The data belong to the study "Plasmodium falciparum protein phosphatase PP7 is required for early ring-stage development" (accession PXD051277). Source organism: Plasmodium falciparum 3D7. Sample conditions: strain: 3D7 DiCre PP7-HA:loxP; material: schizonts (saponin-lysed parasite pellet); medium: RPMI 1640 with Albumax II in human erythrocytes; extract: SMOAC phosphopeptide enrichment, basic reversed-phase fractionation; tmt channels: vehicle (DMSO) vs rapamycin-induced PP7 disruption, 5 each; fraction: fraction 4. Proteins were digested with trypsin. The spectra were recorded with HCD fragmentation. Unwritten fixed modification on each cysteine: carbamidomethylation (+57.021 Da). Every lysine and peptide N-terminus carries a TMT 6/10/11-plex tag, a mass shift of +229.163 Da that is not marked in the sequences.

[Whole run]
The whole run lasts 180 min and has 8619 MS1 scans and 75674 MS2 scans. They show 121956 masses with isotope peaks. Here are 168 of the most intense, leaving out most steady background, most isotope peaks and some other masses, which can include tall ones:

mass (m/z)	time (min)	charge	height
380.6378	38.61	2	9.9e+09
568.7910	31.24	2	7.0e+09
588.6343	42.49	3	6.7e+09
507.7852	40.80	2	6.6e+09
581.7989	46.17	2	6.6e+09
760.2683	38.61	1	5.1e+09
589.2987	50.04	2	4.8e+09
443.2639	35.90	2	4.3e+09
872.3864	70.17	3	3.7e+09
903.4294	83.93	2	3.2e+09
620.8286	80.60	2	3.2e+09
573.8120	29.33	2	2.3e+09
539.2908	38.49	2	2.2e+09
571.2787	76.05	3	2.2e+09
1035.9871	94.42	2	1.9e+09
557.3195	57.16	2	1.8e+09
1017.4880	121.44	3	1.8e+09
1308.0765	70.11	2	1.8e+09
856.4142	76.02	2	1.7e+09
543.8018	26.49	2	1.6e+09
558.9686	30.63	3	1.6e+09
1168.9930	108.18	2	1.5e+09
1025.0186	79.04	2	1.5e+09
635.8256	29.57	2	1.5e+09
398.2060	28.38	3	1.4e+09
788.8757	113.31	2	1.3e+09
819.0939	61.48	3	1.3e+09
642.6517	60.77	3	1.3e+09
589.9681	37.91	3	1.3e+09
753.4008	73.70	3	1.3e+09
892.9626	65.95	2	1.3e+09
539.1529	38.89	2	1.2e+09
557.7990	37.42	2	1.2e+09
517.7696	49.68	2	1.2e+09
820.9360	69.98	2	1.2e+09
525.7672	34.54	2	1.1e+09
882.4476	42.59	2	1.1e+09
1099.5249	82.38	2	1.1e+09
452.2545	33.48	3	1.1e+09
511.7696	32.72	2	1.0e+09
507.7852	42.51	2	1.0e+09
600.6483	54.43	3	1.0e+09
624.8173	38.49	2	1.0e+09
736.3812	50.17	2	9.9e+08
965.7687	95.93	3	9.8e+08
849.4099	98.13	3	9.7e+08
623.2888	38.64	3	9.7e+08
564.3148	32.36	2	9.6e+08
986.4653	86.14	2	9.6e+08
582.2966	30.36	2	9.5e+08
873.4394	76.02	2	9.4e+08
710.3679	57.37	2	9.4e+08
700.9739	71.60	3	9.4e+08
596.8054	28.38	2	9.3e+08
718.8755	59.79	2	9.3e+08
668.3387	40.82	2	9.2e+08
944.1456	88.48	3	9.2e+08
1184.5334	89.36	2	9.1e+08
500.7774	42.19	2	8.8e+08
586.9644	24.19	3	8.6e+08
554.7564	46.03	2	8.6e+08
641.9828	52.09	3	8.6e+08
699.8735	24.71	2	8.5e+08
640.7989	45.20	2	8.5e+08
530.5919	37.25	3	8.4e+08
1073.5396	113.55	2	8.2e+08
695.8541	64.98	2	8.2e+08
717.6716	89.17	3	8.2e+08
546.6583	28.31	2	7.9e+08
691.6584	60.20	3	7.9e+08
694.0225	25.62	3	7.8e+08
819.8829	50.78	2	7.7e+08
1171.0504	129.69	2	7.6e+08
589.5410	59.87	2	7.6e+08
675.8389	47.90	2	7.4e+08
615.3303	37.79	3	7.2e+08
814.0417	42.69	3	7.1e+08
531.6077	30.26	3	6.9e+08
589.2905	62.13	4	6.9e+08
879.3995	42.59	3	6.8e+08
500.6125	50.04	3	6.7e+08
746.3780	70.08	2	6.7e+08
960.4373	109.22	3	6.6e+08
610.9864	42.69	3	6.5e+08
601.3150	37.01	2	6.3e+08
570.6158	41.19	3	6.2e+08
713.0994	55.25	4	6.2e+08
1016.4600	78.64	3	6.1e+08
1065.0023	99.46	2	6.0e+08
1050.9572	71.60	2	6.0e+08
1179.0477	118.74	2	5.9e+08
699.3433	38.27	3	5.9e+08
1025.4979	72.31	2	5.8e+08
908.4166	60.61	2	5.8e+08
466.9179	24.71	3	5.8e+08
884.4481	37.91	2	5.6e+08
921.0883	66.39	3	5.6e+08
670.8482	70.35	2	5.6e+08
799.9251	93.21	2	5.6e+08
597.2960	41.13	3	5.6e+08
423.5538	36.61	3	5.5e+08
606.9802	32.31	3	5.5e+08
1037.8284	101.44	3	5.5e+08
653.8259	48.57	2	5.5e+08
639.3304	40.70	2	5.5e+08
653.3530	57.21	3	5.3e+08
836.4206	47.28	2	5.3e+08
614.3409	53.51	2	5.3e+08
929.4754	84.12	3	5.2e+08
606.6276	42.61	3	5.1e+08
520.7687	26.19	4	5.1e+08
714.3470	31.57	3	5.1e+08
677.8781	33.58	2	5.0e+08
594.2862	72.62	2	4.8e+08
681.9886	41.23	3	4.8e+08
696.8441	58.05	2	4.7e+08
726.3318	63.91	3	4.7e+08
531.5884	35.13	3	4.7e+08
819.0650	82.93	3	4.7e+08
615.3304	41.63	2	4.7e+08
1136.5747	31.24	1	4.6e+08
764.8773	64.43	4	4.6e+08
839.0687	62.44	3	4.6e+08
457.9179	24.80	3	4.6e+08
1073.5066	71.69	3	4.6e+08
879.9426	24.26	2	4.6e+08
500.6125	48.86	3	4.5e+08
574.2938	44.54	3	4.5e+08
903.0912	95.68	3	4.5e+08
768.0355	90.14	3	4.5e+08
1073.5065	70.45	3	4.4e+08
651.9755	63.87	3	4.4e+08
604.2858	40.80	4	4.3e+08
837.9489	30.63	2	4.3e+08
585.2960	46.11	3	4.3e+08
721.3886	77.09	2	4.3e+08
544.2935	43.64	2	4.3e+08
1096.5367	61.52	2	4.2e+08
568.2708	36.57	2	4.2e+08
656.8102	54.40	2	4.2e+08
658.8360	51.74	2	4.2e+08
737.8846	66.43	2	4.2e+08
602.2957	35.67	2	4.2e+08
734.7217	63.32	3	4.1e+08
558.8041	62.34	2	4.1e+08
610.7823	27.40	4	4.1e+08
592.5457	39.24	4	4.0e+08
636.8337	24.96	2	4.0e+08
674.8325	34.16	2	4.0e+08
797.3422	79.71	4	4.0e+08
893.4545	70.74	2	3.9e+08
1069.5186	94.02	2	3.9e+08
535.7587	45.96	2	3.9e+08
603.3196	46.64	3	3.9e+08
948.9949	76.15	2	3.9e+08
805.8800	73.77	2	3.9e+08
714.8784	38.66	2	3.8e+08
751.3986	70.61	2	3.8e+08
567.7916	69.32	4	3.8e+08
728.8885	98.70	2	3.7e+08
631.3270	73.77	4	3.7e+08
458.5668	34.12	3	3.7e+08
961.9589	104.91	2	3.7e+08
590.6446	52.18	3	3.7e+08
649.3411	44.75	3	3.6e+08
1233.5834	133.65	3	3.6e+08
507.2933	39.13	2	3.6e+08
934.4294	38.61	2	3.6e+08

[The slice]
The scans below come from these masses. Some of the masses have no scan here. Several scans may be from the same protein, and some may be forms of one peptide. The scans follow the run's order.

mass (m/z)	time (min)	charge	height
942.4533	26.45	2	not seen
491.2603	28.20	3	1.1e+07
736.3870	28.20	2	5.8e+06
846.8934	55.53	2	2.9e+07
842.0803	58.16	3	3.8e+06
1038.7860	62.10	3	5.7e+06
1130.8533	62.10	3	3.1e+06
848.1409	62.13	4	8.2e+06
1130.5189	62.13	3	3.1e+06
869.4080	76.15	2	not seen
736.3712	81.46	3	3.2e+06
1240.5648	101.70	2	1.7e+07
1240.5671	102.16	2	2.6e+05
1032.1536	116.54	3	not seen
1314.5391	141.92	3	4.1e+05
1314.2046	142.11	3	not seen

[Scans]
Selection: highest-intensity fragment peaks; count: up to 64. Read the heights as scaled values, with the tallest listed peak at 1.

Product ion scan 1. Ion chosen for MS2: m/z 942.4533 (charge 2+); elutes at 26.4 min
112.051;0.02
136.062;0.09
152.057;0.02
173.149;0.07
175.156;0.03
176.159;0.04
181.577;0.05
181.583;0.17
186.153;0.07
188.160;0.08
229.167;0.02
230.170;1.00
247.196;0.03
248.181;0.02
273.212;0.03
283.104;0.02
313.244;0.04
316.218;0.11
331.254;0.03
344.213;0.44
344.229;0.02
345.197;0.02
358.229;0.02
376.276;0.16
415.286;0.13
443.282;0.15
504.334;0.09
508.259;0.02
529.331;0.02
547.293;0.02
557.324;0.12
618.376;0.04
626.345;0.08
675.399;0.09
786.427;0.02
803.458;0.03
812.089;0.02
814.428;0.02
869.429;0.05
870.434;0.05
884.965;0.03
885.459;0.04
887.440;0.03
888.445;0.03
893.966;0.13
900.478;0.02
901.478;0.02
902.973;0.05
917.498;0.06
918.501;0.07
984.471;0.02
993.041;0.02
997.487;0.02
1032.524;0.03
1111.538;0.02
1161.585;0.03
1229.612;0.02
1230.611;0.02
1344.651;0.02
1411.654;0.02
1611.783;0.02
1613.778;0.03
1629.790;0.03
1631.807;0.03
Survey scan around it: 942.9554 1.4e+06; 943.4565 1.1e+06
Assignment: NVNS(ph)QDNQGNQK [almost certain, 99%]
Protein: ATP-dependent RNA helicase DHX57, putative (PF3D7_0310500, O77360)
Labelled peaks:
112.051;0.02 ?
136.062;0.09 ?
152.057;0.02 ?
173.149;0.07 ?
175.156;0.03 ?
176.159;0.04 ?
181.577;0.05 ?
181.583;0.17 ?
186.153;0.07 ?
188.160;0.08 ?
229.167;0.02 ?
230.170;1.00 whole tag
247.196;0.03 ?
248.181;0.02 ?
273.212;0.03 ?
283.104;0.02 ?
313.244;0.04 ?
316.218;0.11 a1+
331.254;0.03 ?
344.213;0.44 b1+
344.229;0.02 ?
345.197;0.02 ?
358.229;0.02 ?
376.276;0.16 y1+
415.286;0.13 a2+
443.282;0.15 b2+
504.334;0.09 y2+
508.259;0.02 y7-NH3++
529.331;0.02 a3+
547.293;0.02 ?
557.324;0.12 b3+
618.376;0.04 y3+
626.345;0.08 b4-H3PO4+
675.399;0.09 y4+
786.427;0.02 y5-NH3+
803.458;0.03 y5+
812.089;0.02 ?
814.428;0.02 ?
869.429;0.05 b6-H3PO4+
870.434;0.05 ?
884.965;0.03 ?
885.459;0.04 ?
887.440;0.03 ?
888.445;0.03 ?
893.966;0.13 ?
900.478;0.02 y6-NH3+
901.478;0.02 ?
902.973;0.05 ?
917.498;0.06 y6+
918.501;0.07 ?
984.471;0.02 ?
993.041;0.02 ?
997.487;0.02 ?
1032.524;0.03 y7+
1111.538;0.02 b8-H3PO4+
1161.585;0.03 ?
1229.612;0.02 y9-H3PO4+
1230.611;0.02 y9-H3PO4+ iso1
1344.651;0.02 ?
1411.654;0.02 ?
1611.783;0.02 ?
1613.778;0.03 ?
1629.790;0.03 ?
1631.807;0.03 ?

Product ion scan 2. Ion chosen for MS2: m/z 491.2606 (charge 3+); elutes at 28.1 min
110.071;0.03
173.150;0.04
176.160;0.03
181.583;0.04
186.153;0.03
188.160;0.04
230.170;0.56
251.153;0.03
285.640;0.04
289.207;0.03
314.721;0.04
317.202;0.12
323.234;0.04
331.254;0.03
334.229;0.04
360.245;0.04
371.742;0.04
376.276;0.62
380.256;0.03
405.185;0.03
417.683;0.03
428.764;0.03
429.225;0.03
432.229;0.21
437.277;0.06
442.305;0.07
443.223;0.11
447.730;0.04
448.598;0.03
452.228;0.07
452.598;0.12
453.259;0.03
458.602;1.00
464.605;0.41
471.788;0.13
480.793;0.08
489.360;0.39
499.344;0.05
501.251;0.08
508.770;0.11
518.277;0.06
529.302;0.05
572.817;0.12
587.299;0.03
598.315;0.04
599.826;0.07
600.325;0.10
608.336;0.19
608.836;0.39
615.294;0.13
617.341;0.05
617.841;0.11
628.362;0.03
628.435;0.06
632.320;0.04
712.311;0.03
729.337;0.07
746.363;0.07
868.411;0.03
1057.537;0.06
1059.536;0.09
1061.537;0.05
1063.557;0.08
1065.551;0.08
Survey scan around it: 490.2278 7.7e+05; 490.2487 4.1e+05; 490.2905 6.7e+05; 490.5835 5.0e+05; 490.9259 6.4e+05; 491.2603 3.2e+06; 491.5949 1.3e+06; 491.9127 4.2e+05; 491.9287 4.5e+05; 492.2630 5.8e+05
Assignment: SDS(ph)NNRLK [almost certain, 99%]
Protein: Chloroquine resistance marker protein (PF3D7_1343800, C0H5G6)
Labelled peaks:
110.071;0.03 ?
173.150;0.04 ?
176.160;0.03 ?
181.583;0.04 ?
186.153;0.03 ?
188.160;0.04 ?
230.170;0.56 whole tag
251.153;0.03 ?
285.640;0.04 ?
289.207;0.03 a1+
314.721;0.04 y3-NH3++
317.202;0.12 b1+
323.234;0.04 y3++
331.254;0.03 ?
334.229;0.04 ?
360.245;0.04 ?
371.742;0.04 y4-NH3++
376.276;0.62 y1+
380.256;0.03 y4++
405.185;0.03 ?
417.683;0.03 ?
428.764;0.03 y5-NH3++
429.225;0.03 ?
432.229;0.21 b2+
437.277;0.06 y5++
442.305;0.07 ?
443.223;0.11 b6-H3PO4++
447.730;0.04 ?
448.598;0.03 ?
452.228;0.07 ?
452.598;0.12 ?
453.259;0.03 ?
458.602;1.00 parent-H3PO4+++
464.605;0.41 ?
471.788;0.13 y6-H3PO4++
480.793;0.08 ?
489.360;0.39 y2+
499.344;0.05 ?
501.251;0.08 b3-H3PO4+
508.770;0.11 ?
518.277;0.06 ?
529.302;0.05 y7-H3PO4++
572.817;0.12 ?
587.299;0.03 ?
598.315;0.04 ?
599.826;0.07 ?
600.325;0.10 ?
608.336;0.19 ?
608.836;0.39 ?
615.294;0.13 b4-H3PO4+
617.341;0.05 ?
617.841;0.11 ?
628.362;0.03 ?
628.435;0.06 y3-NH3+
632.320;0.04 ?
712.311;0.03 ?
729.337;0.07 b5-H3PO4+
746.363;0.07 ?
868.411;0.03 ?
1057.537;0.06 ?
1059.536;0.09 ?
1061.537;0.05 ?
1063.557;0.08 ?
1065.551;0.08 ?

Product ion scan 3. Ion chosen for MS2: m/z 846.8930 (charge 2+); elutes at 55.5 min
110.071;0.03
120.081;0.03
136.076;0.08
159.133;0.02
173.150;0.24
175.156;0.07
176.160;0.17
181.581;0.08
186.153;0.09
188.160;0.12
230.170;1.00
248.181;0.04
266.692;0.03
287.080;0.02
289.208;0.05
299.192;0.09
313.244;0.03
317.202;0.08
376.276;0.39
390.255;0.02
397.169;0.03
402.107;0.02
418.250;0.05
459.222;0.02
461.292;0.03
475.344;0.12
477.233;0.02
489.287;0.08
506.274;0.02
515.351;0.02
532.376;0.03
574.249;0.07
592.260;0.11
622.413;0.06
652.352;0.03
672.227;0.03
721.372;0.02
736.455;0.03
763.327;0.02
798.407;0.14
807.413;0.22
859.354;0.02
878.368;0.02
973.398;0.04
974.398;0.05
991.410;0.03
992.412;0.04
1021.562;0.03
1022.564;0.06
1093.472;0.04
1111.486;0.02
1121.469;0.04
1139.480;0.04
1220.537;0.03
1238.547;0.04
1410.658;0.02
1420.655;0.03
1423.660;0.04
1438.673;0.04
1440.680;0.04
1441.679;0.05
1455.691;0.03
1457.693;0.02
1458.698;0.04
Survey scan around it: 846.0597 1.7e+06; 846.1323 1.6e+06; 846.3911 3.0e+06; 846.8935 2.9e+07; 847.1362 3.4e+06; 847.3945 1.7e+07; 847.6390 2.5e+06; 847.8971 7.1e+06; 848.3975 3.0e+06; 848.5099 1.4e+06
Assignment: S(ph)CDGNNNFVK [almost certain, 99%]
Protein: ATP-dependent RNA helicase DHX57, putative (PF3D7_0310500, O77360)
Labelled peaks:
110.071;0.03 ?
120.081;0.03 imm(F)
136.076;0.08 ?
159.133;0.02 ?
173.150;0.24 ?
175.156;0.07 ?
176.160;0.17 ?
181.581;0.08 ?
186.153;0.09 ?
188.160;0.12 ?
230.170;1.00 whole tag
248.181;0.04 ?
266.692;0.03 ?
287.080;0.02 ?
289.208;0.05 ?
299.192;0.09 ?
313.244;0.03 ?
317.202;0.08 ?
376.276;0.39 y1+
390.255;0.02 ?
397.169;0.03 b1+
402.107;0.02 ?
418.250;0.05 ?
459.222;0.02 b2-H3PO4+
461.292;0.03 ?
475.344;0.12 y2+
477.233;0.02 ?
489.287;0.08 ?
506.274;0.02 ?
515.351;0.02 ?
532.376;0.03 ?
574.249;0.07 b3-H3PO4+
592.260;0.11 ?
622.413;0.06 y3+
652.352;0.03 ?
672.227;0.03 b3+
721.372;0.02 ?
736.455;0.03 y4+
763.327;0.02 ?
798.407;0.14 ?
807.413;0.22 ?
859.354;0.02 b6-H3PO4+
878.368;0.02 ?
973.398;0.04 b7-H3PO4+
974.398;0.05 b7-H3PO4+ iso1
991.410;0.03 ?
992.412;0.04 ?
1021.562;0.03 y7+
1022.564;0.06 ?
1093.472;0.04 ?
1111.486;0.02 ?
1121.469;0.04 ?
1139.480;0.04 ?
1220.537;0.03 ?
1238.547;0.04 ?
1410.658;0.02 ?
1420.655;0.03 ?
1423.660;0.04 ?
1438.673;0.04 ?
1440.680;0.04 ?
1441.679;0.05 ?
1455.691;0.03 ?
1457.693;0.02 ?
1458.698;0.04 ?

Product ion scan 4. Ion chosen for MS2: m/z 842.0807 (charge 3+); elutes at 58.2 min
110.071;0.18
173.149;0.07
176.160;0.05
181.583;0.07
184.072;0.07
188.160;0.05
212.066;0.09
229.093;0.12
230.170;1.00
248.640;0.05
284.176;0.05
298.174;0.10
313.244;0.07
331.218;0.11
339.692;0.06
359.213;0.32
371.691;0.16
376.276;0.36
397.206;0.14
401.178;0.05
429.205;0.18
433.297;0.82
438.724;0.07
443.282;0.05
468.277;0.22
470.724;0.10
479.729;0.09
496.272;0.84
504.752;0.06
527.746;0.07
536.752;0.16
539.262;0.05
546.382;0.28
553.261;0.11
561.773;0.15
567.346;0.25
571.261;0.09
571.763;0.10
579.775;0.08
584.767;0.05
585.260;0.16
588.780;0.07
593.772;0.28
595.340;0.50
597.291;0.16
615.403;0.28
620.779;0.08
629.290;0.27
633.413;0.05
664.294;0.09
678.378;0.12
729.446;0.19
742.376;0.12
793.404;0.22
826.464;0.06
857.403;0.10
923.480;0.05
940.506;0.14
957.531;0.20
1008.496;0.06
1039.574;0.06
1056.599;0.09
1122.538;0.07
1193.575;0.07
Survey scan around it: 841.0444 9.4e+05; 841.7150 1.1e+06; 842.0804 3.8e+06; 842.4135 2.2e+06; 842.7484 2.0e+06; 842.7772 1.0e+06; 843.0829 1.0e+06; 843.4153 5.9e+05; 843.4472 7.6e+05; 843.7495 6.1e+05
Assignment: EHVM(ox)DTNNALVNNNS(ph)LGK [almost certain, 99%]
Protein: ATP-dependent RNA helicase DHX57, putative (PF3D7_0310500, O77360)
Labelled peaks:
110.071;0.18 imm(H)
173.149;0.07 ?
176.160;0.05 ?
181.583;0.07 ?
184.072;0.07 ?
188.160;0.05 ?
212.066;0.09 ?
229.093;0.12 int. NN
230.170;1.00 whole tag
248.640;0.05 b2++
284.176;0.05 ?
298.174;0.10 b3++
313.244;0.07 ?
331.218;0.11 a1+
339.692;0.06 ?
359.213;0.32 b1+
371.691;0.16 b4++
376.276;0.36 y1+
397.206;0.14 ?
401.178;0.05 int. TNNA
429.205;0.18 b5++
433.297;0.82 y2+
438.724;0.07 ?
443.282;0.05 ?
468.277;0.22 a2+
470.724;0.10 b6-H2O++
479.729;0.09 b6++
496.272;0.84 b2+
504.752;0.06 ?
527.746;0.07 b7-H2O++
536.752;0.16 b7++
539.262;0.05 ?
546.382;0.28 y3+
553.261;0.11 ?
561.773;0.15 ?
567.346;0.25 a3+
571.261;0.09 ?
571.763;0.10 ?
579.775;0.08 ?
584.767;0.05 b8-H2O++
585.260;0.16 b8-NH3++
588.780;0.07 ?
593.772;0.28 b8++
595.340;0.50 b3+
597.291;0.16 ?
615.403;0.28 y4-H3PO4+
620.779;0.08 b9-NH3++
629.290;0.27 b9++
633.413;0.05 ?
664.294;0.09 ?
678.378;0.12 b4-CH4SO+
729.446;0.19 y5-H3PO4+
742.376;0.12 b4+
793.404;0.22 b5-CH4SO+
826.464;0.06 ?
857.403;0.10 b5+
923.480;0.05 ?
940.506;0.14 ?
957.531;0.20 y7-H3PO4+
1008.496;0.06 b7-CH4SO+
1039.574;0.06 ?
1056.599;0.09 y8-H3PO4+
1122.538;0.07 b8-CH4SO+
1193.575;0.07 b9-CH4SO+

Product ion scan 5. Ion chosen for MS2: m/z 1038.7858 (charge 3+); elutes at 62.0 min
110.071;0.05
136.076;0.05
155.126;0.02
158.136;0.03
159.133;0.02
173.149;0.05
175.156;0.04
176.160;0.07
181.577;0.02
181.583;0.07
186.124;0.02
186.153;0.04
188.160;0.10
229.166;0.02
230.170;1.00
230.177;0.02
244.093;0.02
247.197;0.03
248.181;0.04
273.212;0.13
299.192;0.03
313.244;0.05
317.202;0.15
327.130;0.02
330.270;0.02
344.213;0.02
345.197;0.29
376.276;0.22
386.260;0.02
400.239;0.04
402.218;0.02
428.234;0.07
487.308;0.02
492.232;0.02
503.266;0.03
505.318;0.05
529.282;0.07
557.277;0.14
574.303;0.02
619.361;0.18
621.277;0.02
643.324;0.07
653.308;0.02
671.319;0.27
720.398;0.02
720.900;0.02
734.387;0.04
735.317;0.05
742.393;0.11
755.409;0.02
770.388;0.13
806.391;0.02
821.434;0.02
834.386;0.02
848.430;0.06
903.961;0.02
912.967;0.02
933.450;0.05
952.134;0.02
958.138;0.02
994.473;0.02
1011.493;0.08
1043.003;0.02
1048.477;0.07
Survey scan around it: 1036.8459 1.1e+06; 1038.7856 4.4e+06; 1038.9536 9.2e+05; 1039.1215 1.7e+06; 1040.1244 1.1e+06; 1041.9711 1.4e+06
Assignment: DM(ox)ENVY(ph)DS(ph)NNSAKYNDNEK with an M+1 precursor [less likely, 35%] or DM(ox)ENVYDS(ph)NNS(ph)AKYNDNEK with an M+1 precursor [less likely, 30%] or DM(ox)ENVY(ph)DSNNS(ph)AKYNDNEK with an M+1 precursor [less likely, 30%]
Protein: Chloroquine resistance marker protein (PF3D7_1343800, C0H5G6)
Labelled peaks under the best match:
110.071;0.05 ?
136.076;0.05 imm(Y)
155.126;0.02 ?
158.136;0.03 ?
159.133;0.02 ?
173.149;0.05 ?
175.156;0.04 ?
176.160;0.07 ?
181.577;0.02 ?
181.583;0.07 ?
186.124;0.02 ?
186.153;0.04 ?
188.160;0.10 ?
229.166;0.02 ?
230.170;1.00 whole tag
230.177;0.02 ?
244.093;0.02 ?
247.197;0.03 ?
248.181;0.04 ?
273.212;0.13 ?
299.192;0.03 ?
313.244;0.05 ?
317.202;0.15 a1+
327.130;0.02 ?
330.270;0.02 ?
344.213;0.02 ?
345.197;0.29 b1+
376.276;0.22 y1+
386.260;0.02 ?
400.239;0.04 ?
402.218;0.02 ?
428.234;0.07 b2-CH4SO+
487.308;0.02 y2-H2O+
492.232;0.02 b2+
503.266;0.03 ?
505.318;0.05 y2+
529.282;0.07 ?
557.277;0.14 b3-CH4SO+
574.303;0.02 ?
619.361;0.18 y3+
621.277;0.02 b3+
643.324;0.07 ?
653.308;0.02 ?
671.319;0.27 b4-CH4SO+
720.398;0.02 y8++
720.900;0.02 y8++ iso1
734.387;0.04 y4+
735.317;0.05 b4+
742.393;0.11 ?
755.409;0.02 ?
770.388;0.13 b5-CH4SO+
806.391;0.02 a5+
821.434;0.02 ?
834.386;0.02 b5+
848.430;0.06 y5+
903.961;0.02 ?
912.967;0.02 ?
933.450;0.05 ?
952.134;0.02 ?
958.138;0.02 ?
994.473;0.02 y6-NH3+
1011.493;0.08 y6+
1043.003;0.02 ?
1048.477;0.07 ?

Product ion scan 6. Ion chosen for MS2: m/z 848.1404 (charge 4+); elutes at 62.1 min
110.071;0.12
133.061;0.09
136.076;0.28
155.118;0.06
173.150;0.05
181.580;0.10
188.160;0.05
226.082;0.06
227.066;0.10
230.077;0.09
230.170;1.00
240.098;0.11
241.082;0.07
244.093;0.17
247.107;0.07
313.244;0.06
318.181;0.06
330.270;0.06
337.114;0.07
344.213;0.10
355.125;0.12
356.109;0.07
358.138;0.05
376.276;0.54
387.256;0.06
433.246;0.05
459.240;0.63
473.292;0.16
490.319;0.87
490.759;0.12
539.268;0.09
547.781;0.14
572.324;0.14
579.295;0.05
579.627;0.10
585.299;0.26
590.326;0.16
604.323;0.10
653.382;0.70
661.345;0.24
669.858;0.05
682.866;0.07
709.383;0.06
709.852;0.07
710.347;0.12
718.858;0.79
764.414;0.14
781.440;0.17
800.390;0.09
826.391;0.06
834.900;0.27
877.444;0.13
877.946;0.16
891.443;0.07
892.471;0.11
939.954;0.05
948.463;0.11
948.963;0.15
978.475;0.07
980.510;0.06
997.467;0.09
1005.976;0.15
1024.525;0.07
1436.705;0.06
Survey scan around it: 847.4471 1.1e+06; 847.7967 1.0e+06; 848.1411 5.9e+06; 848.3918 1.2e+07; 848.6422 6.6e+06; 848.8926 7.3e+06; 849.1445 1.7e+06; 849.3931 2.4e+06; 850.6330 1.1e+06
Assignment: NDIHRDNINDYS(ph)LNDQEDQQYNK [almost certain, 99%]
Protein: ATP-dependent RNA helicase DHX57, putative (PF3D7_0310500, O77360)
Labelled peaks:
110.071;0.12 imm(H)
133.061;0.09 ?
136.076;0.28 imm(Y)
155.118;0.06 ?
173.150;0.05 ?
181.580;0.10 ?
188.160;0.05 ?
226.082;0.06 ?
227.066;0.10 ?
230.077;0.09 int. DN
230.170;1.00 whole tag
240.098;0.11 ?
241.082;0.07 ?
244.093;0.17 int. DQ
247.107;0.07 ?
313.244;0.06 ?
318.181;0.06 ?
330.270;0.06 ?
337.114;0.07 ?
344.213;0.10 b1+
355.125;0.12 ?
356.109;0.07 ?
358.138;0.05 int. NDQ
376.276;0.54 y1+
387.256;0.06 ?
433.246;0.05 b5++
459.240;0.63 b2+
473.292;0.16 y2-NH3+
490.319;0.87 y2+
490.759;0.12 b6++
539.268;0.09 b7-NH3++
547.781;0.14 b7++
572.324;0.14 b3+
579.295;0.05 ?
579.627;0.10 ?
585.299;0.26 ?
590.326;0.16 ?
604.323;0.10 b8++
653.382;0.70 y3+
661.345;0.24 b9++
669.858;0.05 ?
682.866;0.07 ?
709.383;0.06 b4+
709.852;0.07 b10-H2O++
710.347;0.12 b10-NH3++
718.858;0.79 b10++
764.414;0.14 y4-NH3+
781.440;0.17 y4+
800.390;0.09 b11++
826.391;0.06 ?
834.900;0.27 b12-H3PO4++
877.444;0.13 ?
877.946;0.16 ?
891.443;0.07 b13-H3PO4++
892.471;0.11 y5-NH3+
939.954;0.05 ?
948.463;0.11 b14-H3PO4++
948.963;0.15 b14-H3PO4++ iso1
978.475;0.07 ?
980.510;0.06 b6+
997.467;0.09 ?
1005.976;0.15 b15-H3PO4++
1024.525;0.07 y6+
1436.705;0.06 b10+

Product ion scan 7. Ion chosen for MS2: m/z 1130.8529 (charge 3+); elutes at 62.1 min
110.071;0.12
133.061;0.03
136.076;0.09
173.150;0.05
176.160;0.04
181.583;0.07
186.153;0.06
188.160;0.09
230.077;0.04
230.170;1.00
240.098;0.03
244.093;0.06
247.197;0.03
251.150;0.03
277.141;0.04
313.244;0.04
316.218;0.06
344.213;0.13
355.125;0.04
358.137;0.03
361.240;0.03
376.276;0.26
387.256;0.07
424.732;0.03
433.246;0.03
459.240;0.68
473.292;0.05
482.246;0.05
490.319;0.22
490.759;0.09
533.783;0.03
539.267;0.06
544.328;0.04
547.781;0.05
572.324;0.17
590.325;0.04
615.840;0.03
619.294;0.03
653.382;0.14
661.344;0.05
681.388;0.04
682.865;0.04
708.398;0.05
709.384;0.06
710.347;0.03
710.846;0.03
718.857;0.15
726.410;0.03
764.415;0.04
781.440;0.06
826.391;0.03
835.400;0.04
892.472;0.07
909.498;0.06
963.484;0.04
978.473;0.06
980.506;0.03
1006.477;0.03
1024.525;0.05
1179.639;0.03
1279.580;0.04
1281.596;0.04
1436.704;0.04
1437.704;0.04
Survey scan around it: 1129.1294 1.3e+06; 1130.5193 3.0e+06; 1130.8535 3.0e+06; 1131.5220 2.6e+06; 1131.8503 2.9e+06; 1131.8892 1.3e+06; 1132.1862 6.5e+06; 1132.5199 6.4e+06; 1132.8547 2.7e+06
Assignment: NDIHRDNINDYS(ph)LNDQEDQQYNK with an M+1 precursor [more likely than not, 65%] or NDIHRDNINDY(ph)SLNDQEDQQYNK with an M+1 precursor [less likely, 30%]
Protein: ATP-dependent RNA helicase DHX57, putative (PF3D7_0310500, O77360)
Labelled peaks under the best match:
110.071;0.12 imm(H)
133.061;0.03 ?
136.076;0.09 imm(Y)
173.150;0.05 ?
176.160;0.04 ?
181.583;0.07 ?
186.153;0.06 ?
188.160;0.09 ?
230.077;0.04 int. DN
230.170;1.00 whole tag
240.098;0.03 ?
244.093;0.06 int. DQ
247.197;0.03 ?
251.150;0.03 int. IH
277.141;0.04 ?
313.244;0.04 ?
316.218;0.06 a1+
344.213;0.13 b1+
355.125;0.04 ?
358.137;0.03 int. NDQ
361.240;0.03 ?
376.276;0.26 y1+
387.256;0.07 ?
424.732;0.03 b5-NH3++
433.246;0.03 b5++
459.240;0.68 b2+
473.292;0.05 y2-NH3+
482.246;0.05 b6-NH3++
490.319;0.22 y2+
490.759;0.09 b6++
533.783;0.03 ?
539.267;0.06 b7-NH3++
544.328;0.04 a3+
547.781;0.05 b7++
572.324;0.17 b3+
590.325;0.04 ?
615.840;0.03 ?
619.294;0.03 ?
653.382;0.14 y3+
661.344;0.05 b9++
681.388;0.04 a4+
682.865;0.04 ?
708.398;0.05 ?
709.384;0.06 b4+
710.347;0.03 b10-NH3++
710.846;0.03 b10-NH3++ iso1
718.857;0.15 b10++
726.410;0.03 ?
764.415;0.04 y4-NH3+
781.440;0.06 y4+
826.391;0.03 ?
835.400;0.04 ?
892.472;0.07 y5-NH3+
909.498;0.06 y5+
963.484;0.04 b6-NH3+
978.473;0.06 ?
980.506;0.03 b6+
1006.477;0.03 ?
1024.525;0.05 y6+
1179.639;0.03 ?
1279.580;0.04 ?
1281.596;0.04 ?
1436.704;0.04 b10+
1437.704;0.04 b10+ iso1

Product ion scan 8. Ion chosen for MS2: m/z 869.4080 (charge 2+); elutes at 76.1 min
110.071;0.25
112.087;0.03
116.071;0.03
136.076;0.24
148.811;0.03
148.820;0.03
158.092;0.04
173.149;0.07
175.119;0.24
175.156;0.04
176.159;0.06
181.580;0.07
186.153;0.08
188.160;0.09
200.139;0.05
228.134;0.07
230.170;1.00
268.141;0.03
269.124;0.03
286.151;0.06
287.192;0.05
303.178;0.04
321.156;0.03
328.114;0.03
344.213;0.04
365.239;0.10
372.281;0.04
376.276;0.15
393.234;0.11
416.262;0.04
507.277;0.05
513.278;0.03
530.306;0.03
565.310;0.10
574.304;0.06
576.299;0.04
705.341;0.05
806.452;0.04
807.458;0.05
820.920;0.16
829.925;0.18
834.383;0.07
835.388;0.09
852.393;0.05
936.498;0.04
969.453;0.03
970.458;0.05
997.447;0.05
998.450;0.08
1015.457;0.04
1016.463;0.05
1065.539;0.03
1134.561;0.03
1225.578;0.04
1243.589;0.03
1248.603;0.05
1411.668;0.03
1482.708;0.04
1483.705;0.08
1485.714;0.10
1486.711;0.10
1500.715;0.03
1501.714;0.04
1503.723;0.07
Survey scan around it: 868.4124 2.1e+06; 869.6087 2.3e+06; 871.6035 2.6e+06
Assignment: YNS(ph)EEYINIQR [almost certain, 98%]
Protein: Protein kinase, putative (PF3D7_0203100, O96134)
Labelled peaks:
110.071;0.25 ?
112.087;0.03 imm(R-NH3)
116.071;0.03 ?
136.076;0.24 imm(Y)
148.811;0.03 ?
148.820;0.03 ?
158.092;0.04 y1-NH3+
173.149;0.07 ?
175.119;0.24 y1+
175.156;0.04 ?
176.159;0.06 ?
181.580;0.07 ?
186.153;0.08 ?
188.160;0.09 ?
200.139;0.05 ?
228.134;0.07 ?
230.170;1.00 whole tag
268.141;0.03 ?
269.124;0.03 ?
286.151;0.06 y2-NH3+
287.192;0.05 ?
303.178;0.04 y2+
321.156;0.03 ?
328.114;0.03 ?
344.213;0.04 ?
365.239;0.10 a1+
372.281;0.04 ?
376.276;0.15 ?
393.234;0.11 b1+
416.262;0.04 y3+
507.277;0.05 b2+
513.278;0.03 y4-NH3+
530.306;0.03 y4+
565.310;0.10 ?
574.304;0.06 ?
576.299;0.04 b3-H3PO4+
705.341;0.05 b4-H3PO4+
806.452;0.04 y6+
807.458;0.05 ?
820.920;0.16 ?
829.925;0.18 ?
834.383;0.07 b5-H3PO4+
835.388;0.09 ?
852.393;0.05 ?
936.498;0.04 ?
969.453;0.03 ?
970.458;0.05 ?
997.447;0.05 b6-H3PO4+
998.450;0.08 ?
1015.457;0.04 ?
1016.463;0.05 ?
1065.539;0.03 ?
1134.561;0.03 ?
1225.578;0.04 ?
1243.589;0.03 ?
1248.603;0.05 ?
1411.668;0.03 ?
1482.708;0.04 ?
1483.705;0.08 ?
1485.714;0.10 ?
1486.711;0.10 ?
1500.715;0.03 ?
1501.714;0.04 ?
1503.723;0.07 ?

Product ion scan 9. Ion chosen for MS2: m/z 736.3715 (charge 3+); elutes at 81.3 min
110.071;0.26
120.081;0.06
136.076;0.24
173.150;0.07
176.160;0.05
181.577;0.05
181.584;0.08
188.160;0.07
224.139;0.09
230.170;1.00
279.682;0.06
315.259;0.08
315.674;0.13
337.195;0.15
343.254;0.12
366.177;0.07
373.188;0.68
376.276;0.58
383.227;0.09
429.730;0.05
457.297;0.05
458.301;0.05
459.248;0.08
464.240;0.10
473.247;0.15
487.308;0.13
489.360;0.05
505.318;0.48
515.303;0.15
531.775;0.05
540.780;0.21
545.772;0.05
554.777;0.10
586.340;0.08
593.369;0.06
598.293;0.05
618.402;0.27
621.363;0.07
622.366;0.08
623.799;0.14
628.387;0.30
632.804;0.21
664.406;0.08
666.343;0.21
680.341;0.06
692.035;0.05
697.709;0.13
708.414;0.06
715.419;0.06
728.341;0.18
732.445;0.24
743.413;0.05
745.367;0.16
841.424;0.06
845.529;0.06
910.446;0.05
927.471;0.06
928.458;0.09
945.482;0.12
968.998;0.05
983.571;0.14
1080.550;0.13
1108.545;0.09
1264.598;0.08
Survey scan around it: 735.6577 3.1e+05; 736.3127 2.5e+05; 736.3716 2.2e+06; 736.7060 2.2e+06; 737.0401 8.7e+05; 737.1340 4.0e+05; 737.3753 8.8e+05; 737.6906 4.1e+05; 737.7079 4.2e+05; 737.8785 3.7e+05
Assignment: ERDDISYSS(ph)LNLEK [highly likely, 90%] or ERDDISYS(ph)SLNLEK [less likely, 10%]
Protein: Protein kinase, putative (PF3D7_0203100, O96134)
Labelled peaks under the best match:
110.071;0.26 ?
120.081;0.06 ?
136.076;0.24 imm(Y)
173.150;0.07 ?
176.160;0.05 ?
181.577;0.05 ?
181.584;0.08 ?
188.160;0.07 ?
224.139;0.09 ?
230.170;1.00 whole tag
279.682;0.06 ?
315.259;0.08 ?
315.674;0.13 b3++
337.195;0.15 ?
343.254;0.12 ?
366.177;0.07 ?
373.188;0.68 b4++
376.276;0.58 y1+
383.227;0.09 ?
429.730;0.05 b5++
457.297;0.05 ?
458.301;0.05 ?
459.248;0.08 ?
464.240;0.10 b6-H2O++
473.247;0.15 b6++
487.308;0.13 y2-H2O+
489.360;0.05 ?
505.318;0.48 y2+
515.303;0.15 ?
531.775;0.05 ?
540.780;0.21 ?
545.772;0.05 b7-H2O++
554.777;0.10 b7++
586.340;0.08 ?
593.369;0.06 ?
598.293;0.05 b8++
618.402;0.27 y3+
621.363;0.07 ?
622.366;0.08 ?
623.799;0.14 ?
628.387;0.30 ?
632.804;0.21 b9-H3PO4++
664.406;0.08 ?
666.343;0.21 ?
680.341;0.06 ?
692.035;0.05 ?
697.709;0.13 ?
708.414;0.06 ?
715.419;0.06 y4-NH3+
728.341;0.18 b4-NH3+
732.445;0.24 y4+
743.413;0.05 ?
745.367;0.16 b4+
841.424;0.06 b5-NH3+
845.529;0.06 y5+
910.446;0.05 ?
927.471;0.06 b6-H2O+
928.458;0.09 b6-NH3+
945.482;0.12 b6+
968.998;0.05 ?
983.571;0.14 ?
1080.550;0.13 a7+
1108.545;0.09 b7+
1264.598;0.08 b9-H3PO4+

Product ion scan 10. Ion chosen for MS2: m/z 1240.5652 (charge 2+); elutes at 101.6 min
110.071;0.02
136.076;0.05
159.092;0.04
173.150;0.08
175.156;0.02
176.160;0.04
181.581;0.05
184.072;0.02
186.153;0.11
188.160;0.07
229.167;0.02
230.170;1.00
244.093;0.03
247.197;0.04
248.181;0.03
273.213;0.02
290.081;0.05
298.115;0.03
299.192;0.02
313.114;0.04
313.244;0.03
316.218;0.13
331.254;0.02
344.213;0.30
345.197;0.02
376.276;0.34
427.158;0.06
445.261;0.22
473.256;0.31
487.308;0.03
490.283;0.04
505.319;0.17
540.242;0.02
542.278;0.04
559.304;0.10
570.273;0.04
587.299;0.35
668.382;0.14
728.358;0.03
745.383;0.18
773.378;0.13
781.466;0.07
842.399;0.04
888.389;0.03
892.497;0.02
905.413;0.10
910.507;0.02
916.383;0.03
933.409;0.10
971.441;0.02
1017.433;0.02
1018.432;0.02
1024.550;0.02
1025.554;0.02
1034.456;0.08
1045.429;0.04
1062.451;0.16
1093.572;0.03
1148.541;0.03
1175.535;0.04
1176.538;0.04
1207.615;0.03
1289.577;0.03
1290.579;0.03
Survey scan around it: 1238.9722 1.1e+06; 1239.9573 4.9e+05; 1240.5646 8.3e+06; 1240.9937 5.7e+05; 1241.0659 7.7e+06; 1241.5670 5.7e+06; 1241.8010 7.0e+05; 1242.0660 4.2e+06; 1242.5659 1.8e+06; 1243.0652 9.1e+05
Assignment: NENWCEINS(ph)NELYEK [almost certain, 99%]
Protein: ATP-dependent RNA helicase DHX57, putative (PF3D7_0310500, O77360)
Labelled peaks:
110.071;0.02 ?
136.076;0.05 imm(Y)
159.092;0.04 imm(W)
173.150;0.08 ?
175.156;0.02 ?
176.160;0.04 ?
181.581;0.05 ?
184.072;0.02 ?
186.153;0.11 ?
188.160;0.07 ?
229.167;0.02 ?
230.170;1.00 whole tag
244.093;0.03 int. EN
247.197;0.04 ?
248.181;0.03 ?
273.213;0.02 ?
290.081;0.05 int. CE
298.115;0.03 ?
299.192;0.02 ?
313.114;0.04 ?
313.244;0.03 ?
316.218;0.13 a1+
331.254;0.02 ?
344.213;0.30 b1+
345.197;0.02 ?
376.276;0.34 y1+
427.158;0.06 ?
445.261;0.22 a2+
473.256;0.31 b2+
487.308;0.03 y2-H2O+
490.283;0.04 ?
505.319;0.17 y2+
540.242;0.02 ?
542.278;0.04 ?
559.304;0.10 a3+
570.273;0.04 b3-NH3+
587.299;0.35 b3+
668.382;0.14 y3+
728.358;0.03 ?
745.383;0.18 a4+
773.378;0.13 b4+
781.466;0.07 y4+
842.399;0.04 ?
888.389;0.03 ?
892.497;0.02 y5-H2O+
905.413;0.10 a5+
910.507;0.02 y5+
916.383;0.03 b5-NH3+
933.409;0.10 b5+
971.441;0.02 ?
1017.433;0.02 ?
1018.432;0.02 ?
1024.550;0.02 y6+
1025.554;0.02 y6+ iso1
1034.456;0.08 a6+
1045.429;0.04 b6-NH3+
1062.451;0.16 b6+
1093.572;0.03 y7-H3PO4+
1148.541;0.03 ?
1175.535;0.04 b7+
1176.538;0.04 b7+ iso1
1207.615;0.03 y8-H3PO4+
1289.577;0.03 b8+
1290.579;0.03 b8+ iso1

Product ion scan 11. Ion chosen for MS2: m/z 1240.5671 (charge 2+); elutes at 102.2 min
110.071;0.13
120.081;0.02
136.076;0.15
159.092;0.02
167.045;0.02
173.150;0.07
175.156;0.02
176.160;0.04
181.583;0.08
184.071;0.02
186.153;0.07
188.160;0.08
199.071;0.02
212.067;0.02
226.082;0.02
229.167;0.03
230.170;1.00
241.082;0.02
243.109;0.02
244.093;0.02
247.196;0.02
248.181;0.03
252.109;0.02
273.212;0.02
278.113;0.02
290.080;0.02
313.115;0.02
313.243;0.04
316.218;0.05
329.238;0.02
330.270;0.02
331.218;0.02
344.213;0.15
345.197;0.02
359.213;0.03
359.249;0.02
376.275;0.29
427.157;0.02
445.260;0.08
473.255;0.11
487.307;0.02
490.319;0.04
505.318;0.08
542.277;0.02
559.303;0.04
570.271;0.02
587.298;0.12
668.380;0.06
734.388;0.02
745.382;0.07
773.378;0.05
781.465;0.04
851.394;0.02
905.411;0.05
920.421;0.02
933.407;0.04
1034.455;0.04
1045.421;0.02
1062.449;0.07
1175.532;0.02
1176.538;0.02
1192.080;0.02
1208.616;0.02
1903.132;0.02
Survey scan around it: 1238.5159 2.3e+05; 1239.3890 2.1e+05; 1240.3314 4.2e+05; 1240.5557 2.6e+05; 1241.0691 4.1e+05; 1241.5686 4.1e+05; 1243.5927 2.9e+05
The same precursor as scan 10. Shared peaks include scan 10's b4+, b5+, b6+, b7+, y1+, y2+, y3+ and y4+.
Assignment: NENWCEINS(ph)NELYEK [almost certain, 99%]
Protein: ATP-dependent RNA helicase DHX57, putative (PF3D7_0310500, O77360)
Labelled peaks:
110.071;0.13 ?
120.081;0.02 ?
136.076;0.15 imm(Y)
159.092;0.02 imm(W)
167.045;0.02 ?
173.150;0.07 ?
175.156;0.02 ?
176.160;0.04 ?
181.583;0.08 ?
184.071;0.02 ?
186.153;0.07 ?
188.160;0.08 ?
199.071;0.02 ?
212.067;0.02 ?
226.082;0.02 ?
229.167;0.03 ?
230.170;1.00 whole tag
241.082;0.02 ?
243.109;0.02 ?
244.093;0.02 ?
247.196;0.02 ?
248.181;0.03 ?
252.109;0.02 ?
273.212;0.02 ?
278.113;0.02 ?
290.080;0.02 ?
313.115;0.02 ?
313.243;0.04 ?
316.218;0.05 a1+
329.238;0.02 ?
330.270;0.02 ?
331.218;0.02 ?
344.213;0.15 b1+
345.197;0.02 ?
359.213;0.03 ?
359.249;0.02 y1-NH3+
376.275;0.29 y1+
427.157;0.02 ?
445.260;0.08 a2+
473.255;0.11 b2+
487.307;0.02 y2-H2O+
490.319;0.04 ?
505.318;0.08 y2+
542.277;0.02 ?
559.303;0.04 a3+
570.271;0.02 b3-NH3+
587.298;0.12 b3+
668.380;0.06 y3+
734.388;0.02 ?
745.382;0.07 a4+
773.378;0.05 b4+
781.465;0.04 y4+
851.394;0.02 ?
905.411;0.05 a5+
920.421;0.02 ?
933.407;0.04 b5+
1034.455;0.04 a6+
1045.421;0.02 b6-NH3+
1062.449;0.07 b6+
1175.532;0.02 b7+
1176.538;0.02 b7+ iso1
1192.080;0.02 ?
1208.616;0.02 ?
1903.132;0.02 ?

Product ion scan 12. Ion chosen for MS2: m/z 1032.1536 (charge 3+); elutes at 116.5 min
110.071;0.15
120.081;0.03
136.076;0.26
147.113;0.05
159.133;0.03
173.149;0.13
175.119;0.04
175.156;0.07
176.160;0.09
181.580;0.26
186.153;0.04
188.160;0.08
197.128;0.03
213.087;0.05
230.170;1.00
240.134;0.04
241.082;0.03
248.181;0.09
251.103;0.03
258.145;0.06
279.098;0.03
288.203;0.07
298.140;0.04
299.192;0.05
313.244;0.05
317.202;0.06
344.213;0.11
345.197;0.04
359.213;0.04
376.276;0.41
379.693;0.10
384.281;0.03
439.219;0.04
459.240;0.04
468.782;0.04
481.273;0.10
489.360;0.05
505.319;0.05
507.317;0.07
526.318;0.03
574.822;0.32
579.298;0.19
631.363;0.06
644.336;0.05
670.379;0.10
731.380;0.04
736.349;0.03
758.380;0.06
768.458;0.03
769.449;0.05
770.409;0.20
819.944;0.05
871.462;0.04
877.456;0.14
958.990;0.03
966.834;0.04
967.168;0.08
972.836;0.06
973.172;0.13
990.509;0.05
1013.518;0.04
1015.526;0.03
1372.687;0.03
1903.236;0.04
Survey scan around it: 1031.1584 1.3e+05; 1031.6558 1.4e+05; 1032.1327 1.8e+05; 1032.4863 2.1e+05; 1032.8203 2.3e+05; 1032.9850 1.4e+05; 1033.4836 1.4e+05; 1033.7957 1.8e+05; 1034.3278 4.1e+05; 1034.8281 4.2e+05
Assignment: S(ph)LNMS(ph)CPVIIENNISREENEK [about even, 50%] or SLNMS(ph)CPVIIENNIS(ph)REENEK [less likely, 25%] or S(ph)LNMSCPVIIENNIS(ph)REENEK [less likely, 15%]
Protein: Protein kinase, putative (PF3D7_0203100, O96134)
Labelled peaks under the best match:
110.071;0.15 ?
120.081;0.03 ?
136.076;0.26 ?
147.113;0.05 ?
159.133;0.03 ?
173.149;0.13 ?
175.119;0.04 ?
175.156;0.07 ?
176.160;0.09 ?
181.580;0.26 ?
186.153;0.04 ?
188.160;0.08 ?
197.128;0.03 ?
213.087;0.05 ?
230.170;1.00 whole tag
240.134;0.04 ?
241.082;0.03 ?
248.181;0.09 ?
251.103;0.03 ?
258.145;0.06 ?
279.098;0.03 ?
288.203;0.07 ?
298.140;0.04 ?
299.192;0.05 ?
313.244;0.05 ?
317.202;0.06 ?
344.213;0.11 ?
345.197;0.04 ?
359.213;0.04 ?
376.276;0.41 y1+
379.693;0.10 ?
384.281;0.03 ?
439.219;0.04 ?
459.240;0.04 ?
468.782;0.04 ?
481.273;0.10 ?
489.360;0.05 ?
505.319;0.05 y2+
507.317;0.07 ?
526.318;0.03 b3-H3PO4+
574.822;0.32 ?
579.298;0.19 ?
631.363;0.06 ?
644.336;0.05 ?
670.379;0.10 ?
731.380;0.04 y10++
736.349;0.03 ?
758.380;0.06 ?
768.458;0.03 ?
769.449;0.05 ?
770.409;0.20 ?
819.944;0.05 ?
871.462;0.04 ?
877.456;0.14 y5+
958.990;0.03 ?
966.834;0.04 ?
967.168;0.08 ?
972.836;0.06 ?
973.172;0.13 ?
990.509;0.05 ?
1013.518;0.04 ?
1015.526;0.03 ?
1372.687;0.03 ?
1903.236;0.04 ?

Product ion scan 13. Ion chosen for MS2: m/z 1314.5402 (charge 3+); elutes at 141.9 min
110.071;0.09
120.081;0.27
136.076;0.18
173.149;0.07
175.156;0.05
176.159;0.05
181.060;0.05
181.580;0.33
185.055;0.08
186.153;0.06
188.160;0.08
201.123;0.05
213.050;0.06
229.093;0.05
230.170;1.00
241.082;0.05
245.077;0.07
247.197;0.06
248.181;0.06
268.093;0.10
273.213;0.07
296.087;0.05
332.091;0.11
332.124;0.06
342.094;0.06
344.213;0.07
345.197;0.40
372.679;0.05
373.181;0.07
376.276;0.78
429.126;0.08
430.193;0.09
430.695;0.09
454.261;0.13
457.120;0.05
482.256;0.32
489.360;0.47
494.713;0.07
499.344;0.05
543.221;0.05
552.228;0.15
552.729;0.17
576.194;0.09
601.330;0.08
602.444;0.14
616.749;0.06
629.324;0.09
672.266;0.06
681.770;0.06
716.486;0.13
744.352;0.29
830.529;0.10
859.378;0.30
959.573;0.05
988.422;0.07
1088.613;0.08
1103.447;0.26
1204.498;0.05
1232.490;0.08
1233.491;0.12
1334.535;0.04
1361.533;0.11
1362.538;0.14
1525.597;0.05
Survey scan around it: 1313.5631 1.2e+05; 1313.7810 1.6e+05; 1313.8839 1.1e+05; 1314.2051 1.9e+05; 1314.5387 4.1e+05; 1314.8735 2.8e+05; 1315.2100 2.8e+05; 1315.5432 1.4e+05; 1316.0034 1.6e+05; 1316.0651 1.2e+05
Assignment: DHFDDEDEEYFS(ph)DEDIM(ox)S(ph)DIEENNILK with an M+1 precursor [about even, 50%] or DHFDDEDEEY(ph)FSDEDIM(ox)S(ph)DIEENNILK with an M+1 precursor [less likely, 25%] or DHFDDEDEEY(ph)FS(ph)DEDIM(ox)SDIEENNILK with an M+1 precursor [less likely, 20%]
Protein: ATP-dependent RNA helicase DHX57, putative (PF3D7_0310500, O77360)
Labelled peaks under the best match:
110.071;0.09 imm(H)
120.081;0.27 imm(F)
136.076;0.18 imm(Y)
173.149;0.07 ?
175.156;0.05 ?
176.159;0.05 ?
181.060;0.05 ?
181.580;0.33 ?
185.055;0.08 ?
186.153;0.06 ?
188.160;0.08 ?
201.123;0.05 ?
213.050;0.06 ?
229.093;0.05 int. NN
230.170;1.00 whole tag
241.082;0.05 ?
245.077;0.07 int. DE
247.197;0.06 ?
248.181;0.06 ?
268.093;0.10 ?
273.213;0.07 ?
296.087;0.05 ?
332.091;0.11 ?
332.124;0.06 ?
342.094;0.06 ?
344.213;0.07 ?
345.197;0.40 b1+
372.679;0.05 b4++
373.181;0.07 b4++ iso1
376.276;0.78 y1+
429.126;0.08 ?
430.193;0.09 b5++
430.695;0.09 b5++ iso1
454.261;0.13 a2+
457.120;0.05 ?
482.256;0.32 b2+
489.360;0.47 y2+
494.713;0.07 b6++
499.344;0.05 ?
543.221;0.05 b7-H2O++
552.228;0.15 b7++
552.729;0.17 b7++ iso1
576.194;0.09 ?
601.330;0.08 a3+
602.444;0.14 y3+
616.749;0.06 b8++
629.324;0.09 b3+
672.266;0.06 b9-H2O++
681.770;0.06 ?
716.486;0.13 y4+
744.352;0.29 b4+
830.529;0.10 y5+
859.378;0.30 b5+
959.573;0.05 y6+
988.422;0.07 b6+
1088.613;0.08 y7+
1103.447;0.26 b7+
1204.498;0.05 a8+
1232.490;0.08 b8+
1233.491;0.12 b8+ iso1
1334.535;0.04 ?
1361.533;0.11 b9+
1362.538;0.14 b9+ iso1
1525.597;0.05 ?

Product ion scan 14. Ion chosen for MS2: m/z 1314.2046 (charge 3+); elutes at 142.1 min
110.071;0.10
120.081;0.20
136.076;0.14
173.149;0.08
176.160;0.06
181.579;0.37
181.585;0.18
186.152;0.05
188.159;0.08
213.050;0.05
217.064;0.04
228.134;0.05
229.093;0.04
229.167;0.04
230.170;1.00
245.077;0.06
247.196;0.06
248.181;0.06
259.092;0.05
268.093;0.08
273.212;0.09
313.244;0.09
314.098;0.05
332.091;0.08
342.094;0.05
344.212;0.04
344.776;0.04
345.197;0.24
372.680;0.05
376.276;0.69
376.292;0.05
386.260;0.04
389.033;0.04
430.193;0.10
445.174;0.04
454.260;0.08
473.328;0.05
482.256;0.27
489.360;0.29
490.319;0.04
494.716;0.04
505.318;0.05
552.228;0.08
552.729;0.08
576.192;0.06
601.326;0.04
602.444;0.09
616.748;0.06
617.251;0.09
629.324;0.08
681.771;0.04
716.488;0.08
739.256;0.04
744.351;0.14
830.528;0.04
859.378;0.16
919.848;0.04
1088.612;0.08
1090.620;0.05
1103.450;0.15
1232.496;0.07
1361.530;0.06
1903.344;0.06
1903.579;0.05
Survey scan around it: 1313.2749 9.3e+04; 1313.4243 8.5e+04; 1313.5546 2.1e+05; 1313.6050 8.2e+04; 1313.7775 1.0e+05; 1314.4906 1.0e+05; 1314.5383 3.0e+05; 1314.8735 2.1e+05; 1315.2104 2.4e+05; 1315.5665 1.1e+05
Assignment: DHFDDEDEEYFS(ph)DEDIM(ox)S(ph)DIEENNILK [about even, 55%] or DHFDDEDEEY(ph)FSDEDIM(ox)S(ph)DIEENNILK [less likely, 35%] or DHFDDEDEEY(ph)FS(ph)DEDIM(ox)SDIEENNILK [less likely, 10%]
Protein: ATP-dependent RNA helicase DHX57, putative (PF3D7_0310500, O77360)
Labelled peaks under the best match:
110.071;0.10 imm(H)
120.081;0.20 imm(F)
136.076;0.14 imm(Y)
173.149;0.08 ?
176.160;0.06 ?
181.579;0.37 ?
181.585;0.18 ?
186.152;0.05 ?
188.159;0.08 ?
213.050;0.05 ?
217.064;0.04 ?
228.134;0.05 int. NI
229.093;0.04 int. NN
229.167;0.04 ?
230.170;1.00 whole tag
245.077;0.06 int. DE
247.196;0.06 ?
248.181;0.06 ?
259.092;0.05 int. EE
268.093;0.08 ?
273.212;0.09 ?
313.244;0.09 ?
314.098;0.05 ?
332.091;0.08 ?
342.094;0.05 ?
344.212;0.04 ?
344.776;0.04 ?
345.197;0.24 b1+
372.680;0.05 b4++
376.276;0.69 y1+
376.292;0.05 ?
386.260;0.04 ?
389.033;0.04 ?
430.193;0.10 b5++
445.174;0.04 ?
454.260;0.08 a2+
473.328;0.05 ?
482.256;0.27 b2+
489.360;0.29 y2+
490.319;0.04 ?
494.716;0.04 b6++
505.318;0.05 ?
552.228;0.08 b7++
552.729;0.08 b7++ iso1
576.192;0.06 ?
601.326;0.04 a3+
602.444;0.09 y3+
616.748;0.06 b8++
617.251;0.09 b8++ iso1
629.324;0.08 b3+
681.771;0.04 ?
716.488;0.08 y4+
739.256;0.04 ?
744.351;0.14 b4+
830.528;0.04 y5+
859.378;0.16 b5+
919.848;0.04 ?
1088.612;0.08 y7+
1090.620;0.05 ?
1103.450;0.15 b7+
1232.496;0.07 b8+
1361.530;0.06 b9+
1903.344;0.06 ?
1903.579;0.05 ?

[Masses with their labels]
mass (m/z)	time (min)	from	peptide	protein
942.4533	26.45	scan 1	NVNS(ph)QDNQGNQK	ATP-dependent RNA helicase DHX57, putative (O77360)
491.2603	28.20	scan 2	SDS(ph)NNRLK	Chloroquine resistance marker protein (C0H5G6)
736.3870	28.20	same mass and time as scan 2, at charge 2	SDS(ph)NNRLK	Chloroquine resistance marker protein (C0H5G6)
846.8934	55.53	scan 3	S(ph)CDGNNNFVK	ATP-dependent RNA helicase DHX57, putative (O77360)
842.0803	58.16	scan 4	EHVM(ox)DTNNALVNNNS(ph)LGK	ATP-dependent RNA helicase DHX57, putative (O77360)
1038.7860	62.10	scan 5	DM(ox)ENVY(ph)DS(ph)NNSAKYNDNEK with an M+1 precursor (site uncertain)	Chloroquine resistance marker protein (C0H5G6)
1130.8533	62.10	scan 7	NDIHRDNINDYS(ph)LNDQEDQQYNK with an M+1 precursor (site uncertain)	ATP-dependent RNA helicase DHX57, putative (O77360)
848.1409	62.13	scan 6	NDIHRDNINDYS(ph)LNDQEDQQYNK	ATP-dependent RNA helicase DHX57, putative (O77360)
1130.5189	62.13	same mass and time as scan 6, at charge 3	NDIHRDNINDYS(ph)LNDQEDQQYNK	ATP-dependent RNA helicase DHX57, putative (O77360)
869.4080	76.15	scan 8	YNS(ph)EEYINIQR	Protein kinase, putative (O96134)
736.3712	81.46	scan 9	ERDDISYSS(ph)LNLEK (site uncertain)	Protein kinase, putative (O96134)
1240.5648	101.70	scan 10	NENWCEINS(ph)NELYEK	ATP-dependent RNA helicase DHX57, putative (O77360)
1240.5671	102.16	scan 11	NENWCEINS(ph)NELYEK	ATP-dependent RNA helicase DHX57, putative (O77360)
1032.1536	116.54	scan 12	S(ph)LNMS(ph)CPVIIENNISREENEK (site uncertain)	Protein kinase, putative (O96134)
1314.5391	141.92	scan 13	DHFDDEDEEYFS(ph)DEDIM(ox)S(ph)DIEENNILK with an M+1 precursor (site uncertain)	ATP-dependent RNA helicase DHX57, putative (O77360)
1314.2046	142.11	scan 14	DHFDDEDEEYFS(ph)DEDIM(ox)S(ph)DIEENNILK (site uncertain)	ATP-dependent RNA helicase DHX57, putative (O77360)

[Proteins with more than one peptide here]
- Scans 1, 3, 4, 6, 7, 10, 11, 13 and 14: 6 peptides of ATP-dependent RNA helicase DHX57, putative (PF3D7_0310500, O77360). These scans cover residues 433-447, 750-759, 1706-1723, 1728-1750 and 2048-2086 of its 2269 residues.
- Scans 2 and 5: 2 peptides of Chloroquine resistance marker protein (PF3D7_1343800, C0H5G6). These scans cover residues 5744-5762 and 7398-7405 of its 7594 residues.
- Scans 8, 9 and 12: 3 peptides of Protein kinase, putative (PF3D7_0203100, O96134). These scans cover residues 844-854, 924-944 and 2452-2465 of its 2485 residues.